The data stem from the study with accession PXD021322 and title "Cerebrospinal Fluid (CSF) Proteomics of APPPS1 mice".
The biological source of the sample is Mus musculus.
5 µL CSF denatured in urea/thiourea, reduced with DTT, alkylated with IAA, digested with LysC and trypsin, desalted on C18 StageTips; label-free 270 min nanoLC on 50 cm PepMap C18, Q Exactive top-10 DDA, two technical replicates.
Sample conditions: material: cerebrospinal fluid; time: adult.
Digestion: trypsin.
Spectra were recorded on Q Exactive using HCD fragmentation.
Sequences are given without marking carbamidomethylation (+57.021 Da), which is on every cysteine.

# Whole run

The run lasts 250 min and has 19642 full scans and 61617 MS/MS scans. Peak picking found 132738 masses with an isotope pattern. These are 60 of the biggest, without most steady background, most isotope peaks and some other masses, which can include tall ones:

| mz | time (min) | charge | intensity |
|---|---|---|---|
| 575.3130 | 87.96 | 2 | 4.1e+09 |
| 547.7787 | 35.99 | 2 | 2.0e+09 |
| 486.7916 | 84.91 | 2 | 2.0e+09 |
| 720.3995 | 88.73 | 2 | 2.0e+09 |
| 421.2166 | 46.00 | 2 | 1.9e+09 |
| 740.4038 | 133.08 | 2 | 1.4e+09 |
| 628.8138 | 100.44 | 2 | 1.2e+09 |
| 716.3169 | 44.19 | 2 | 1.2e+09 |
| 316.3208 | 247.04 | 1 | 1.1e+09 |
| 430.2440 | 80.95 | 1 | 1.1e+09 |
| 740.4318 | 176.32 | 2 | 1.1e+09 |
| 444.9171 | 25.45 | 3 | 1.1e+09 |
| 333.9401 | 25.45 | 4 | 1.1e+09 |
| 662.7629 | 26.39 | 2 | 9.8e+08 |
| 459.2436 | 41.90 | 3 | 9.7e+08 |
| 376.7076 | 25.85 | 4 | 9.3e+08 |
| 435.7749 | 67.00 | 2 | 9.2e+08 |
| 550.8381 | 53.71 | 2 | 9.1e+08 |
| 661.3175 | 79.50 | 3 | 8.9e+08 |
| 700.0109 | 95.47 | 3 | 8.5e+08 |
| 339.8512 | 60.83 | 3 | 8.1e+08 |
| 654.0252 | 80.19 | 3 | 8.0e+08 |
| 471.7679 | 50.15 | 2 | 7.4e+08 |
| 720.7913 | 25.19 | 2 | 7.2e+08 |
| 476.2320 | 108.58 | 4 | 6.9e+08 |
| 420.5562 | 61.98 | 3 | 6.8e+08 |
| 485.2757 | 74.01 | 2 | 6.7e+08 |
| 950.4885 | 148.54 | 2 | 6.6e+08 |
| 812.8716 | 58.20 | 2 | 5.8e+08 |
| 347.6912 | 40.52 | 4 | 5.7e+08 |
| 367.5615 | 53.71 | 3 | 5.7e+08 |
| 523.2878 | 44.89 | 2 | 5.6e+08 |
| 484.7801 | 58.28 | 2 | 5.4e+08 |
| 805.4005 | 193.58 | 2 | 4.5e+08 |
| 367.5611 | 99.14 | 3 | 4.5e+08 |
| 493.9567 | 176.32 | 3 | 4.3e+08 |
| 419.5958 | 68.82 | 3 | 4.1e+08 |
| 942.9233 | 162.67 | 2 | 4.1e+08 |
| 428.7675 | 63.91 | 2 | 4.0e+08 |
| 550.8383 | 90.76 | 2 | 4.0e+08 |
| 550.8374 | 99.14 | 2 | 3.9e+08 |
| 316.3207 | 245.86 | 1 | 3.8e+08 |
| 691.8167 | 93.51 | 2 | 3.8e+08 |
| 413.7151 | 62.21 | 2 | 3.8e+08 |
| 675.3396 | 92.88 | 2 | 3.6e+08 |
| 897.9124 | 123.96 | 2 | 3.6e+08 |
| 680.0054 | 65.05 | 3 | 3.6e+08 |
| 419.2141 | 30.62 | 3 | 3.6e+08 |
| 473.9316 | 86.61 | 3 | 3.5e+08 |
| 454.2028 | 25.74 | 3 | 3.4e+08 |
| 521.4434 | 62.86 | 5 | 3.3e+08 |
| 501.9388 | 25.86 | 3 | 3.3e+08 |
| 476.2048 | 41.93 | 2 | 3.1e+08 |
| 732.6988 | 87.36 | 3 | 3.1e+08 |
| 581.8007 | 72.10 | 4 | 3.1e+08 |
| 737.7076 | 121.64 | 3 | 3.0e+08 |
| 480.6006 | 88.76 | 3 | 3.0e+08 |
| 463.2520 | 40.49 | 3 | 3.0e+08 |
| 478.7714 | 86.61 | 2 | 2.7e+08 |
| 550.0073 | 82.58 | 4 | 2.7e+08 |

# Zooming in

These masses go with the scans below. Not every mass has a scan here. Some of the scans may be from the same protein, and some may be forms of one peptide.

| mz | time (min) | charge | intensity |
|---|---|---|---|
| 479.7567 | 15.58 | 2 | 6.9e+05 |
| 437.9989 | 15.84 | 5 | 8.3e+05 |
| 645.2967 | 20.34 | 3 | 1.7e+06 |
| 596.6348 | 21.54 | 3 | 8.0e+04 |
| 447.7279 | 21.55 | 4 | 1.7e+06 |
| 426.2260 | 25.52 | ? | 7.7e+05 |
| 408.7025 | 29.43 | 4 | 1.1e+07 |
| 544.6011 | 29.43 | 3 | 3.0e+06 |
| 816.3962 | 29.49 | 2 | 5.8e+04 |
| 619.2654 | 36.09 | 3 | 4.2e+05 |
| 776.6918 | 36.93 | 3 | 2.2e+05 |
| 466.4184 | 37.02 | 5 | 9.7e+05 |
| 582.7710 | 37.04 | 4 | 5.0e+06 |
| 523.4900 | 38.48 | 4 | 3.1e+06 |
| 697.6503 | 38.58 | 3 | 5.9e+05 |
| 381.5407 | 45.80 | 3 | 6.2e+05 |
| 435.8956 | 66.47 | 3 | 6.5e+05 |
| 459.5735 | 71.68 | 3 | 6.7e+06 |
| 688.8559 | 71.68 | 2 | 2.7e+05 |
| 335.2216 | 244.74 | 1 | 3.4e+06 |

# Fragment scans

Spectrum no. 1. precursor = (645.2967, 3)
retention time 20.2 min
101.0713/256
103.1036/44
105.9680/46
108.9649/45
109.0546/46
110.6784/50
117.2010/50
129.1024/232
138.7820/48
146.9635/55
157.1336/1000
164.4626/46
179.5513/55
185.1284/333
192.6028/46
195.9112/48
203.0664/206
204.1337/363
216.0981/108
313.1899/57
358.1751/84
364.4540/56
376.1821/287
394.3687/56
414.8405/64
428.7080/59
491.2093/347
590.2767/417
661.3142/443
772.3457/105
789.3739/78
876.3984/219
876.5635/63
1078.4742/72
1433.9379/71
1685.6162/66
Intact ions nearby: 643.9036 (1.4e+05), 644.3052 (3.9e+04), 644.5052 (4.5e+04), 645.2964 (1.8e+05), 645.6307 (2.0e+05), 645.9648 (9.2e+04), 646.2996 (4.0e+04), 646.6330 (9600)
Peaks accounted for:
204.13 → y2 +GK
376.18 → y4 +GD
491.21 → y5 +D
590.28 → y6 +V
661.31 → y7 +A
789.37 → y8 +Q
876.40 → y9 +S
185.13 → b2 +AI
313.19 → b3 +Q
428.71 → b8²⁺
129.10 → y1-H2O
358.18 → y4-H2O
772.35 → y8-NH3
157.13 → a2
203.07 → int SD
216.10 → int QS
101.07 → Imm-Q
Assignment: AIQKDDGQSDSQAVDGDGK
Confidence: 0.99
Source protein: Chromogranin-A (Chga, P26339)

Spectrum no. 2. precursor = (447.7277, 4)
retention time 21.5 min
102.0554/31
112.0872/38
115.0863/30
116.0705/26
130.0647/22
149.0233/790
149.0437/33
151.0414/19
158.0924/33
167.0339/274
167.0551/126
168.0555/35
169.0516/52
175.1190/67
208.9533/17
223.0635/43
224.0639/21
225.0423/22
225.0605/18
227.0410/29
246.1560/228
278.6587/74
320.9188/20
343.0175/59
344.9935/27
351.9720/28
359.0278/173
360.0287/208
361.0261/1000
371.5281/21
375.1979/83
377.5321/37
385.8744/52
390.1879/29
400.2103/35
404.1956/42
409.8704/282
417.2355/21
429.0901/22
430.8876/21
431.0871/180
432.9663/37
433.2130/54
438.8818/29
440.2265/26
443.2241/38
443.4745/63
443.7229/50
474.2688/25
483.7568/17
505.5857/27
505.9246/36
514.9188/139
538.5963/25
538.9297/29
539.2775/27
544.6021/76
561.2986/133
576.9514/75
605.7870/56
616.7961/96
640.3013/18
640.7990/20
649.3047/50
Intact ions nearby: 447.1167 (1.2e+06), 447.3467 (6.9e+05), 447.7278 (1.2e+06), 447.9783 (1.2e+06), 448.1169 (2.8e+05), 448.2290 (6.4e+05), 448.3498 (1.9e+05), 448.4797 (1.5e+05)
Peaks accounted for:
175.12 → y1 +R
246.16 → y2 +A
375.20 → y3 +E
474.27 → y4 +V
561.30 → y5 +S
616.80 → y11²⁺
544.60 → y14³⁺ +GWR
400.21 → b3 +RGW
278.66 → b4²⁺ +R
371.53 → b9³⁺
409.87 → b10³⁺ +D
438.88 → b11³⁺ +S
514.92 → b13³⁺ +VE
538.60 → b14³⁺ +A
158.09 → y1-NH3
483.76 → b8-NH3²⁺
605.79 → b10-NH3²⁺
649.30 → b11-NH3²⁺
443.22 → p-H2O⁴⁺
443.47 → p-NH3⁴⁺
102.06 → Imm-E
112.09 → Imm-R-NH3
443.72 → p-NH3⁴⁺ 13C
538.93 → b14³⁺ 13C
Assignment: RGWRPSSREDSVEAR
Confidence: 0.99
Source protein: Chromogranin-A (Chga, P26339)

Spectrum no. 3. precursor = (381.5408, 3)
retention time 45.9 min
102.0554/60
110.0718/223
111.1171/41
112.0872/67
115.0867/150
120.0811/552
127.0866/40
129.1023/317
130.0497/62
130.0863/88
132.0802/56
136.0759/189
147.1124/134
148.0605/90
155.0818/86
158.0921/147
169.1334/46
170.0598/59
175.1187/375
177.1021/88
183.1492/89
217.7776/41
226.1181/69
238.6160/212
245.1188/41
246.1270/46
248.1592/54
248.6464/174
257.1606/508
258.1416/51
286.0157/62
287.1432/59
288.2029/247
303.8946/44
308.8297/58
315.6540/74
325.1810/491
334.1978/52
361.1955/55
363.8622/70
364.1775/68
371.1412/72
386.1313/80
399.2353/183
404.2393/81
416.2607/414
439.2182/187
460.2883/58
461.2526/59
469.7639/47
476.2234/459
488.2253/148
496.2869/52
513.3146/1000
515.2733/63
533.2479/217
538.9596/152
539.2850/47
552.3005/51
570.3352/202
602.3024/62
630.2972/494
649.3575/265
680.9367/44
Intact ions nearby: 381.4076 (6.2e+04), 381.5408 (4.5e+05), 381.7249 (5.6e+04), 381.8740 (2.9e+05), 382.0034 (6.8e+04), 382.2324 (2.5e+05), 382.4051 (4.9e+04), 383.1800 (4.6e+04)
Peaks accounted for:
175.12 → y1 +R
288.20 → y2 +L
416.26 → y3 +Q
513.31 → y4 +P
257.16 → y4²⁺
570.34 → y5 +G
334.20 → y6²⁺ +P
469.76 → y8²⁺ +RD
361.20 → b3 +GFR
476.22 → b4 +D
238.62 → b4²⁺
287.14 → b5²⁺ +P
630.30 → b6 +G
315.65 → b6²⁺
364.18 → b7²⁺ +P
158.09 → y1-NH3
399.24 → y3-NH3
496.29 → y4-NH3
248.65 → y4-NH3²⁺
461.25 → y8-NH3²⁺
177.10 → a2
602.30 → a6
127.09 → int PG-CO
155.08 → int PG
226.12 → int PQ
112.09 → Imm-R-NH3
120.08 → Imm-F
Assignment: GFRDPGPQLR
Confidence: 0.99
Source protein: Chromogranin-A (Chga, P26339)

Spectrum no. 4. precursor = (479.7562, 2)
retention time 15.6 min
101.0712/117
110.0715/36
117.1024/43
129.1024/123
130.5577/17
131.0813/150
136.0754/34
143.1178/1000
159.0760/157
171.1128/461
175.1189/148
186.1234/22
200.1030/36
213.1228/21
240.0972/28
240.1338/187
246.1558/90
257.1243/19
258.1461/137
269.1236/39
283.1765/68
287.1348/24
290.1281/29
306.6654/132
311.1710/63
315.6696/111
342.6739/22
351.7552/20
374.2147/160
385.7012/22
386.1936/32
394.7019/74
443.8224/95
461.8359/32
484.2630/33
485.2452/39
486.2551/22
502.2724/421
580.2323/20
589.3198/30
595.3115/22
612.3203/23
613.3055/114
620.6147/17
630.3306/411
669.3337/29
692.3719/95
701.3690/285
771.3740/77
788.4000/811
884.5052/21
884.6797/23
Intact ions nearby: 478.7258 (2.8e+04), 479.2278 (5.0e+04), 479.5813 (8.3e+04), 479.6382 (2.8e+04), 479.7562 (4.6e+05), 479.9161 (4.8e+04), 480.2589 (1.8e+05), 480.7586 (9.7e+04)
Peaks accounted for:
175.12 → y1 +R
246.16 → y2 +A
374.21 → y3 +Q
502.27 → y4 +Q
630.33 → y5 +Q
315.67 → y5²⁺
701.37 → y6 +A
788.40 → y7 +S
394.70 → y7²⁺
171.11 → b2 +GL
258.15 → b3 +S
484.26 → y4-H2O
485.25 → y4-NH3
613.31 → y5-NH3
342.67 → y6-NH3²⁺
771.37 → y7-NH3
385.70 → y7-H2O²⁺
386.19 → y7-NH3²⁺
240.13 → b3-H2O
311.17 → b4-H2O
143.12 → a2
131.08 → int SA-CO
159.08 → int SA
200.10 → int AQ
257.12 → int QQ
269.12 → int SAQ-H2O
287.13 → int SAQ
101.07 → Imm-Q
Assignment: GLSAQQQAR
Confidence: 0.99
Source protein: Chromogranin-A (Chga, P26339)

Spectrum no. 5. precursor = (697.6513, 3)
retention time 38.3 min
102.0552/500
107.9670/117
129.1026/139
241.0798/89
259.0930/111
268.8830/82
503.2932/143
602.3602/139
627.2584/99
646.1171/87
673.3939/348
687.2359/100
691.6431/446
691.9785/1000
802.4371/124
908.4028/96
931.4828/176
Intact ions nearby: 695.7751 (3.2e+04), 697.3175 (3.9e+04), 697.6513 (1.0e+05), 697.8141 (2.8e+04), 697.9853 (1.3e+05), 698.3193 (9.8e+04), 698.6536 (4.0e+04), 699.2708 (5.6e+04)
Peaks accounted for:
503.29 → y4
602.36 → y5 +V
673.39 → y6 +A
802.44 → y7 +E
931.48 → y8 +E
908.40 → b15²⁺
129.10 → y1-H2O
241.08 → b2-NH3
627.26 → b5-NH3
691.64 → p-H2O³⁺
691.98 → p-NH3³⁺
259.09 → int EE
102.06 → Imm-E
Assignment: QEEKEEEEEEEAVAREK
Confidence: 0.90
Source protein: Chromogranin-A (Chga, P26339)

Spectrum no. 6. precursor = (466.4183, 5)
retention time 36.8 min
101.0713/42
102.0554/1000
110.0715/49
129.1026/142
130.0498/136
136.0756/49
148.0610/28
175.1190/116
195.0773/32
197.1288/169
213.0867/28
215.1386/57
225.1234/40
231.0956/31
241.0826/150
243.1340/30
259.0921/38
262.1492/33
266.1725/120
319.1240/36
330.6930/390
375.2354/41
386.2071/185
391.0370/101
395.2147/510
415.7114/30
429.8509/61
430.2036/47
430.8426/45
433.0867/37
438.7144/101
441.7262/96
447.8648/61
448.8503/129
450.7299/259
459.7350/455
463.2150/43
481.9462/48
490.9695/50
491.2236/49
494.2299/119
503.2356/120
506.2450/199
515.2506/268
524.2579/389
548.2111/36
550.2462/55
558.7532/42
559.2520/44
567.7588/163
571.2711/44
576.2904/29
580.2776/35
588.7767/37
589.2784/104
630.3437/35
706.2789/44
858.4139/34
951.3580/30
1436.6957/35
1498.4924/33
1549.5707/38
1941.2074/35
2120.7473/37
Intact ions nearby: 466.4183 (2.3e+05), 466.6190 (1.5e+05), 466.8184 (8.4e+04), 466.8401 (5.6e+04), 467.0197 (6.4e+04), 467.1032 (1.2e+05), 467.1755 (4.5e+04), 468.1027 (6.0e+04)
Peaks accounted for:
175.12 → y1 +R
262.15 → y2 +S
375.24 → y3 +L
266.17 → y4²⁺ +R
330.69 → y5²⁺ +E
395.21 → y6²⁺ +E
459.74 → y7²⁺ +E
524.26 → y8²⁺ +E
588.78 → y9²⁺ +E
243.13 → b2 +EL
386.21 → y6-H2O²⁺
450.73 → y7-H2O²⁺
515.25 → y8-H2O²⁺
225.12 → b2-H2O
491.22 → b4-H2O
438.71 → b7-H2O²⁺
503.24 → b8-H2O²⁺
567.76 → b9-H2O²⁺
102.06 → a1
215.14 → a2
231.10 → int EE-CO
241.08 → int EE-H2O
259.09 → int EE
101.07 → Imm-Q
110.07 → Imm-H
Assignment: ELEHKQEEEEEEEERLSR
Confidence: 0.99
Source protein: Chromogranin-A (Chga, P26339)

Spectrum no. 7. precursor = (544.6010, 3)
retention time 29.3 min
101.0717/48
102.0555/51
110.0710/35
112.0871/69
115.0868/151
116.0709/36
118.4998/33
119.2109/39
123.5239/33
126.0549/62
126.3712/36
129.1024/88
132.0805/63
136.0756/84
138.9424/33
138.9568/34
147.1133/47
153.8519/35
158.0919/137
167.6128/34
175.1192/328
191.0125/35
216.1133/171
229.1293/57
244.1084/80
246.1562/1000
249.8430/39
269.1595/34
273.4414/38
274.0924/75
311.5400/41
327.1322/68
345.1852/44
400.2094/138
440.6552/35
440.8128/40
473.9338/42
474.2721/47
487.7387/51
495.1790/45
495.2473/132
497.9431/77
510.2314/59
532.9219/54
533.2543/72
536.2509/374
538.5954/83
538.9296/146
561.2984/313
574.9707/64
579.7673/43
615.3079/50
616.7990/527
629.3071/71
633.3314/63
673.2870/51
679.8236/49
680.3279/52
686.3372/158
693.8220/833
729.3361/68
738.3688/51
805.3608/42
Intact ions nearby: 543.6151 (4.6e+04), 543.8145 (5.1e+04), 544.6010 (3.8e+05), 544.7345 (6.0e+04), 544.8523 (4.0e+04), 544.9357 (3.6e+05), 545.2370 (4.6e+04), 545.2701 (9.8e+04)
Compared with scan 2, the neutral mass is about 156.10 Da lighter. The peaks in common include that scan's y1, y2, y4, y5 and y11²⁺. Moved by the same mass: scan 2's b3 to 244.11 (b2 here).
Peaks accounted for:
175.12 → y1 +R
246.16 → y2 +A
474.27 → y4 +VE
561.30 → y5 +S
805.36 → y7 +ED
616.80 → y11²⁺
244.11 → b2 +GW
400.21 → b3 +R
536.25 → b9²⁺
579.77 → b10²⁺ +S
629.31 → b11²⁺ +V
693.82 → b12²⁺ +E
729.34 → b13²⁺ +A
158.09 → y1-NH3
229.13 → y2-NH3
686.34 → y12-NH3²⁺
216.11 → a2
538.60 → p-H2O³⁺
538.93 → p-NH3³⁺
102.06 → Imm-E
112.09 → Imm-R-NH3
Assignment: GWRPSSREDSVEAR
Confidence: 0.99
Source protein: Chromogranin-A (Chga, P26339)

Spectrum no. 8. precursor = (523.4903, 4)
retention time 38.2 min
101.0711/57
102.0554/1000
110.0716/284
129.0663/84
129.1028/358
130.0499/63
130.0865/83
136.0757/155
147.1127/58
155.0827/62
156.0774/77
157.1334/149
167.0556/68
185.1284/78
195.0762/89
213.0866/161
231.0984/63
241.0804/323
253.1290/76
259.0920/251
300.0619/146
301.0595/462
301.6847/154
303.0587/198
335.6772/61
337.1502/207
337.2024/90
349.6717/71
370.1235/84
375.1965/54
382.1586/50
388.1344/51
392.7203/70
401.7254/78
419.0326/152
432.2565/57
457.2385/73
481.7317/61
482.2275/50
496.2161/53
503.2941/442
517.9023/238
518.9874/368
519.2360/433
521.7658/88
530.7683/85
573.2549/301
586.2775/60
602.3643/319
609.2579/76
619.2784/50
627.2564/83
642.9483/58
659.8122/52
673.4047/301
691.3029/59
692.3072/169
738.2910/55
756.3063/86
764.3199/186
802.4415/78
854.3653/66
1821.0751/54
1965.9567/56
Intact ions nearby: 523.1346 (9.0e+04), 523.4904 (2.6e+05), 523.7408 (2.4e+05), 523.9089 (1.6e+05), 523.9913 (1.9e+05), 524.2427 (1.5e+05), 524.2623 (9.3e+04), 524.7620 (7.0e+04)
The same neutral mass as scan 5, in a different charge state and at about the same time. Shared peaks include scan 5's y4, y5, y6 and y7.
Peaks accounted for:
147.11 → y1 +K
432.26 → y3 +RE
503.29 → y4 +A
602.36 → y5 +V
301.68 → y5²⁺
673.40 → y6 +A
337.20 → y6²⁺
802.44 → y7 +E
401.73 → y7²⁺
530.77 → y9²⁺ +EE
659.81 → y11²⁺ +EE
129.10 → y1-H2O
130.09 → y1-NH3
392.72 → y7-H2O²⁺
457.24 → y8-H2O²⁺
521.77 → y9-H2O²⁺
586.28 → y10-H2O²⁺
241.08 → b2-NH3
370.12 → b3-NH3
627.26 → b5-NH3
756.31 → b6-NH3
101.07 → a1
518.99 → p-H2O⁴⁺
519.24 → p-NH3⁴⁺
388.13 → int EEE
102.06 → Imm-E
Assignment: QEEKEEEEEEEAVAREK
Confidence: 0.99
Source protein: Chromogranin-A (Chga, P26339)

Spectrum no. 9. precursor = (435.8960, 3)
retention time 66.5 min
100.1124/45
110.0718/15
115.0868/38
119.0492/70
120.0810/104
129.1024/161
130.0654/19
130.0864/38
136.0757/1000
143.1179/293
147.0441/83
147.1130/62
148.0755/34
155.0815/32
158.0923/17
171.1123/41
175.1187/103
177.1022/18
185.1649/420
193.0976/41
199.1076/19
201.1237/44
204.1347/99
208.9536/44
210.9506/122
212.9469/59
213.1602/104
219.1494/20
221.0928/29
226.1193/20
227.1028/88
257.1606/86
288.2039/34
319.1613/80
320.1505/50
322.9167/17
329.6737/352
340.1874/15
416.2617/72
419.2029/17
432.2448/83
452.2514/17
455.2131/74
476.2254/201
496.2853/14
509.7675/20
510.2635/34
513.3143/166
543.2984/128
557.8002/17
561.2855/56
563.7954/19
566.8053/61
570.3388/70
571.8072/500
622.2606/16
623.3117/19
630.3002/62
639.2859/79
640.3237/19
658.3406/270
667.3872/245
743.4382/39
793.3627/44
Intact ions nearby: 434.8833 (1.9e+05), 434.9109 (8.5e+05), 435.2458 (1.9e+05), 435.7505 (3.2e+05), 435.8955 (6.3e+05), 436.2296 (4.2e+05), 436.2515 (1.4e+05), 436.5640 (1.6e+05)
Against scan 3, the neutral mass is about 163.07 Da heavier. Recurring here: that scan's y1, y2, y3, y4, y4²⁺ and y5. Moved by the same mass, divided by the ion's charge: that scan's b4 to 639.29 (b5 here), b4²⁺ to 320.15 (b5²⁺ here), b6 to 793.36 (b7 here).
Peaks accounted for:
175.12 → y1 +R
288.20 → y2 +L
416.26 → y3 +Q
513.31 → y4 +P
257.16 → y4²⁺
570.34 → y5 +G
667.39 → y6 +P
543.30 → y9²⁺ +FRD
571.81 → y10²⁺ +G
221.09 → b2 +YG
639.29 → b5 +FRD
320.15 → b5²⁺
793.36 → b7 +PG
158.09 → y1-NH3
496.29 → y4-NH3
622.26 → b5-NH3
193.10 → a2
155.08 → int PG
226.12 → int PQ
419.20 → int FRD
476.23 → int GFRD
120.08 → Imm-F
136.08 → Imm-Y
Assignment: YGFRDPGPQLR
Confidence: 0.99
Source protein: Chromogranin-A (Chga, P26339)

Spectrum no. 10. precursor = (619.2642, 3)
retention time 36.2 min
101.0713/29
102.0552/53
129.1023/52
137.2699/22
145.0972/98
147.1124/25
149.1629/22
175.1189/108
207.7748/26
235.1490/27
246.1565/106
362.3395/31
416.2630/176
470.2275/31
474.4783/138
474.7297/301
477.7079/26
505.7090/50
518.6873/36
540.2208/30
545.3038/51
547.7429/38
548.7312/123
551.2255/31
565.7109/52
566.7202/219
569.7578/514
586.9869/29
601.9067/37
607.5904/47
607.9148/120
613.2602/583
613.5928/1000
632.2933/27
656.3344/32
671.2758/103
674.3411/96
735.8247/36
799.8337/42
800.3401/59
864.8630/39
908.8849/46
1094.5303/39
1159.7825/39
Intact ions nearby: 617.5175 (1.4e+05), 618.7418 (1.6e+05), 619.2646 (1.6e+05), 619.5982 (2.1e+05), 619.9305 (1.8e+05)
Peaks accounted for:
175.12 → y1 +R
246.16 → y2 +A
416.26 → y4 +AV
545.30 → y5 +E
674.34 → y6 +E
477.71 → y8²⁺ +E[+21.9819]E
671.28 → y11²⁺ +EEE
799.83 → y13²⁺ +EK
656.33 → y6-H2O
518.69 → b8-NH3²⁺
101.07 → a1
613.26 → p-H2O³⁺
613.59 → p-NH3³⁺
102.06 → Imm-E
800.34 → y13²⁺ 13C
Assignment: QEEKEEEEEEEAVAR with a sodium ion in place of a proton (+21.982 Da); the site is not settled
Confidence: 0.90
Source protein: Chromogranin-A (Chga, P26339)

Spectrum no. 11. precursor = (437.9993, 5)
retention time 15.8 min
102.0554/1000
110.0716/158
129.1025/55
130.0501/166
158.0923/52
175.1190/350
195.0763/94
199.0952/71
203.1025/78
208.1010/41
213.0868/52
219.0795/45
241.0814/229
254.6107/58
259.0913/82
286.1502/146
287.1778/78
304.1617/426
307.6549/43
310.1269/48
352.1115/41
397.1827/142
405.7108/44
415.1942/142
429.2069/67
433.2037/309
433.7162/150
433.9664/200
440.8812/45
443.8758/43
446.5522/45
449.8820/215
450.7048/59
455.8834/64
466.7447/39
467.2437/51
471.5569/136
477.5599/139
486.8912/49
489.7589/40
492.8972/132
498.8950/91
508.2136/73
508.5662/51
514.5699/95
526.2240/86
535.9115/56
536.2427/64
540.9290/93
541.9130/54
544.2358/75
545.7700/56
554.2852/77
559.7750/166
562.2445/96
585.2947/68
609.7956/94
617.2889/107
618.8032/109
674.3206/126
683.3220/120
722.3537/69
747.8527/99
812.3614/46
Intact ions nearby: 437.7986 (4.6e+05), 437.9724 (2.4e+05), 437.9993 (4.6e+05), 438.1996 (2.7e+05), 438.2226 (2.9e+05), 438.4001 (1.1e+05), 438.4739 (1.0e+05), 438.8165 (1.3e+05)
Peaks accounted for:
175.12 → y1 +R
304.16 → y2 +E
433.20 → y3 +E
562.24 → y4 +E
585.29 → b5
722.35 → b6 +H
489.76 → b8²⁺ +KQ
554.29 → b9²⁺ +E
618.80 → b10²⁺ +E
683.32 → b11²⁺ +E
455.88 → b11³⁺
747.85 → b12²⁺ +E
498.90 → b12³⁺
812.36 → b13²⁺ +E
541.91 → b13³⁺
158.09 → y1-NH3
286.15 → y2-H2O
415.19 → y3-H2O
208.10 → y3-H2O²⁺
544.24 → y4-H2O
545.77 → b9-NH3²⁺
609.80 → b10-H2O²⁺
674.32 → b11-H2O²⁺
102.06 → Imm-E
110.07 → Imm-H
Assignment: GRELEHKQEEEEEEEER at M+1
Confidence: 0.99
Source protein: Chromogranin-A (Chga, P26339)

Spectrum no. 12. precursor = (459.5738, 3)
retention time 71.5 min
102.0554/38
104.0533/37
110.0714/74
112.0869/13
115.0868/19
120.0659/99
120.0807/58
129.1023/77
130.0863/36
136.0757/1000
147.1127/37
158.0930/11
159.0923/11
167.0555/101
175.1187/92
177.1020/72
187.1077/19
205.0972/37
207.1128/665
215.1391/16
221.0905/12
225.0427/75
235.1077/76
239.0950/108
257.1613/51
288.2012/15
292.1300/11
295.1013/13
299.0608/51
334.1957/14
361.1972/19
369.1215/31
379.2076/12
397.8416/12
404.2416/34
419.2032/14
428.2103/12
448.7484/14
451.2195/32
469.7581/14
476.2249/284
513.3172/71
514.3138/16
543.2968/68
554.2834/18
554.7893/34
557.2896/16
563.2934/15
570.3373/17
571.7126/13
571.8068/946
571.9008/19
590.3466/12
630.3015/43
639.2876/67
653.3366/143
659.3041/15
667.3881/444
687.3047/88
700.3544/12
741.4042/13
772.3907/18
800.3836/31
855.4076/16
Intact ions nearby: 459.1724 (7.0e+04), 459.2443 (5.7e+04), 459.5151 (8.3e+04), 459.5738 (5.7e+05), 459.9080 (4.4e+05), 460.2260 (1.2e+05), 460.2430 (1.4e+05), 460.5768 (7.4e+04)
Relative to scan 9, the neutral mass is about 71.03 Da heavier. The peaks in common include that scan's y1, y2, y4, y4²⁺, y5, y6, y9²⁺ and y10²⁺. Moved by the same mass: that scan's b2 to 292.13 (b3 here).
Peaks accounted for:
175.12 → y1 +R
288.20 → y2 +L
513.32 → y4 +PQ
257.16 → y4²⁺
570.34 → y5 +G
667.39 → y6 +P
334.20 → y6²⁺
469.76 → y8²⁺ +RD
543.30 → y9²⁺ +F
571.81 → y10²⁺ +G
653.34 → y11²⁺ +Y
235.11 → b2 +AY
292.13 → b3 +G
158.09 → y1-NH3
563.29 → y10-NH3²⁺
207.11 → a2
177.10 → int GF-CO
205.10 → int GF
221.09 → int YG
361.20 → int GFR
419.20 → int FRD
476.22 → int GFRD
112.09 → Imm-R-NH3
120.08 → Imm-F
136.08 → Imm-Y
Assignment: AYGFRDPGPQLR
Confidence: 0.99
Source protein: Chromogranin-A (Chga, P26339)

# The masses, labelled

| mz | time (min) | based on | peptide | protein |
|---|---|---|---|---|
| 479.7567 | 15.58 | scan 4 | GLSAQQQAR | Chga |
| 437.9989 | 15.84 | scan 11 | GRELEHKQEEEEEEEER at M+1 | Chga |
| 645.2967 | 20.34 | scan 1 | AIQKDDGQSDSQAVDGDGK | Chga |
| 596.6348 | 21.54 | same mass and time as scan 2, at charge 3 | RGWRPSSREDSVEAR | Chga |
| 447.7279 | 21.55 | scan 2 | RGWRPSSREDSVEAR | Chga |
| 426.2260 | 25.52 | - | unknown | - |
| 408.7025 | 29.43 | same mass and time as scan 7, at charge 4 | GWRPSSREDSVEAR | Chga |
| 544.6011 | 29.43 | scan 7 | GWRPSSREDSVEAR | Chga |
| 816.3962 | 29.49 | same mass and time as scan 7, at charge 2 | GWRPSSREDSVEAR | Chga |
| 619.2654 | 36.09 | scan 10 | QEEKEEEEEEEAVAR + a sodium ion in place of a proton (+21.982 Da) (site open) | Chga |
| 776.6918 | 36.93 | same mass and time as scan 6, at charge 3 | ELEHKQEEEEEEEERLSR | Chga |
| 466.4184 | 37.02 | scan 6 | ELEHKQEEEEEEEERLSR | Chga |
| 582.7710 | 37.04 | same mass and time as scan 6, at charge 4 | ELEHKQEEEEEEEERLSR | Chga |
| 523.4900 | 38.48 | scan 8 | QEEKEEEEEEEAVAREK | Chga |
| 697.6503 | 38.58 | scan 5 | QEEKEEEEEEEAVAREK | Chga |
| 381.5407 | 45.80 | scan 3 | GFRDPGPQLR | Chga |
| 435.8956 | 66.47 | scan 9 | YGFRDPGPQLR | Chga |
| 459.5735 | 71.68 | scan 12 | AYGFRDPGPQLR | Chga |
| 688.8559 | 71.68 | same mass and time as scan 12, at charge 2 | AYGFRDPGPQLR | Chga |
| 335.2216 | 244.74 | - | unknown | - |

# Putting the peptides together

- Scans 1, 2, 3, 4, 5, 6, 7, 8, 9, 10, 11 and 12: 11 peptides of Chromogranin-A (Chga, P26339). These scans cover residues 223-231, 235-251, 272-290, 332-351 and 392-418 of its 463 residues.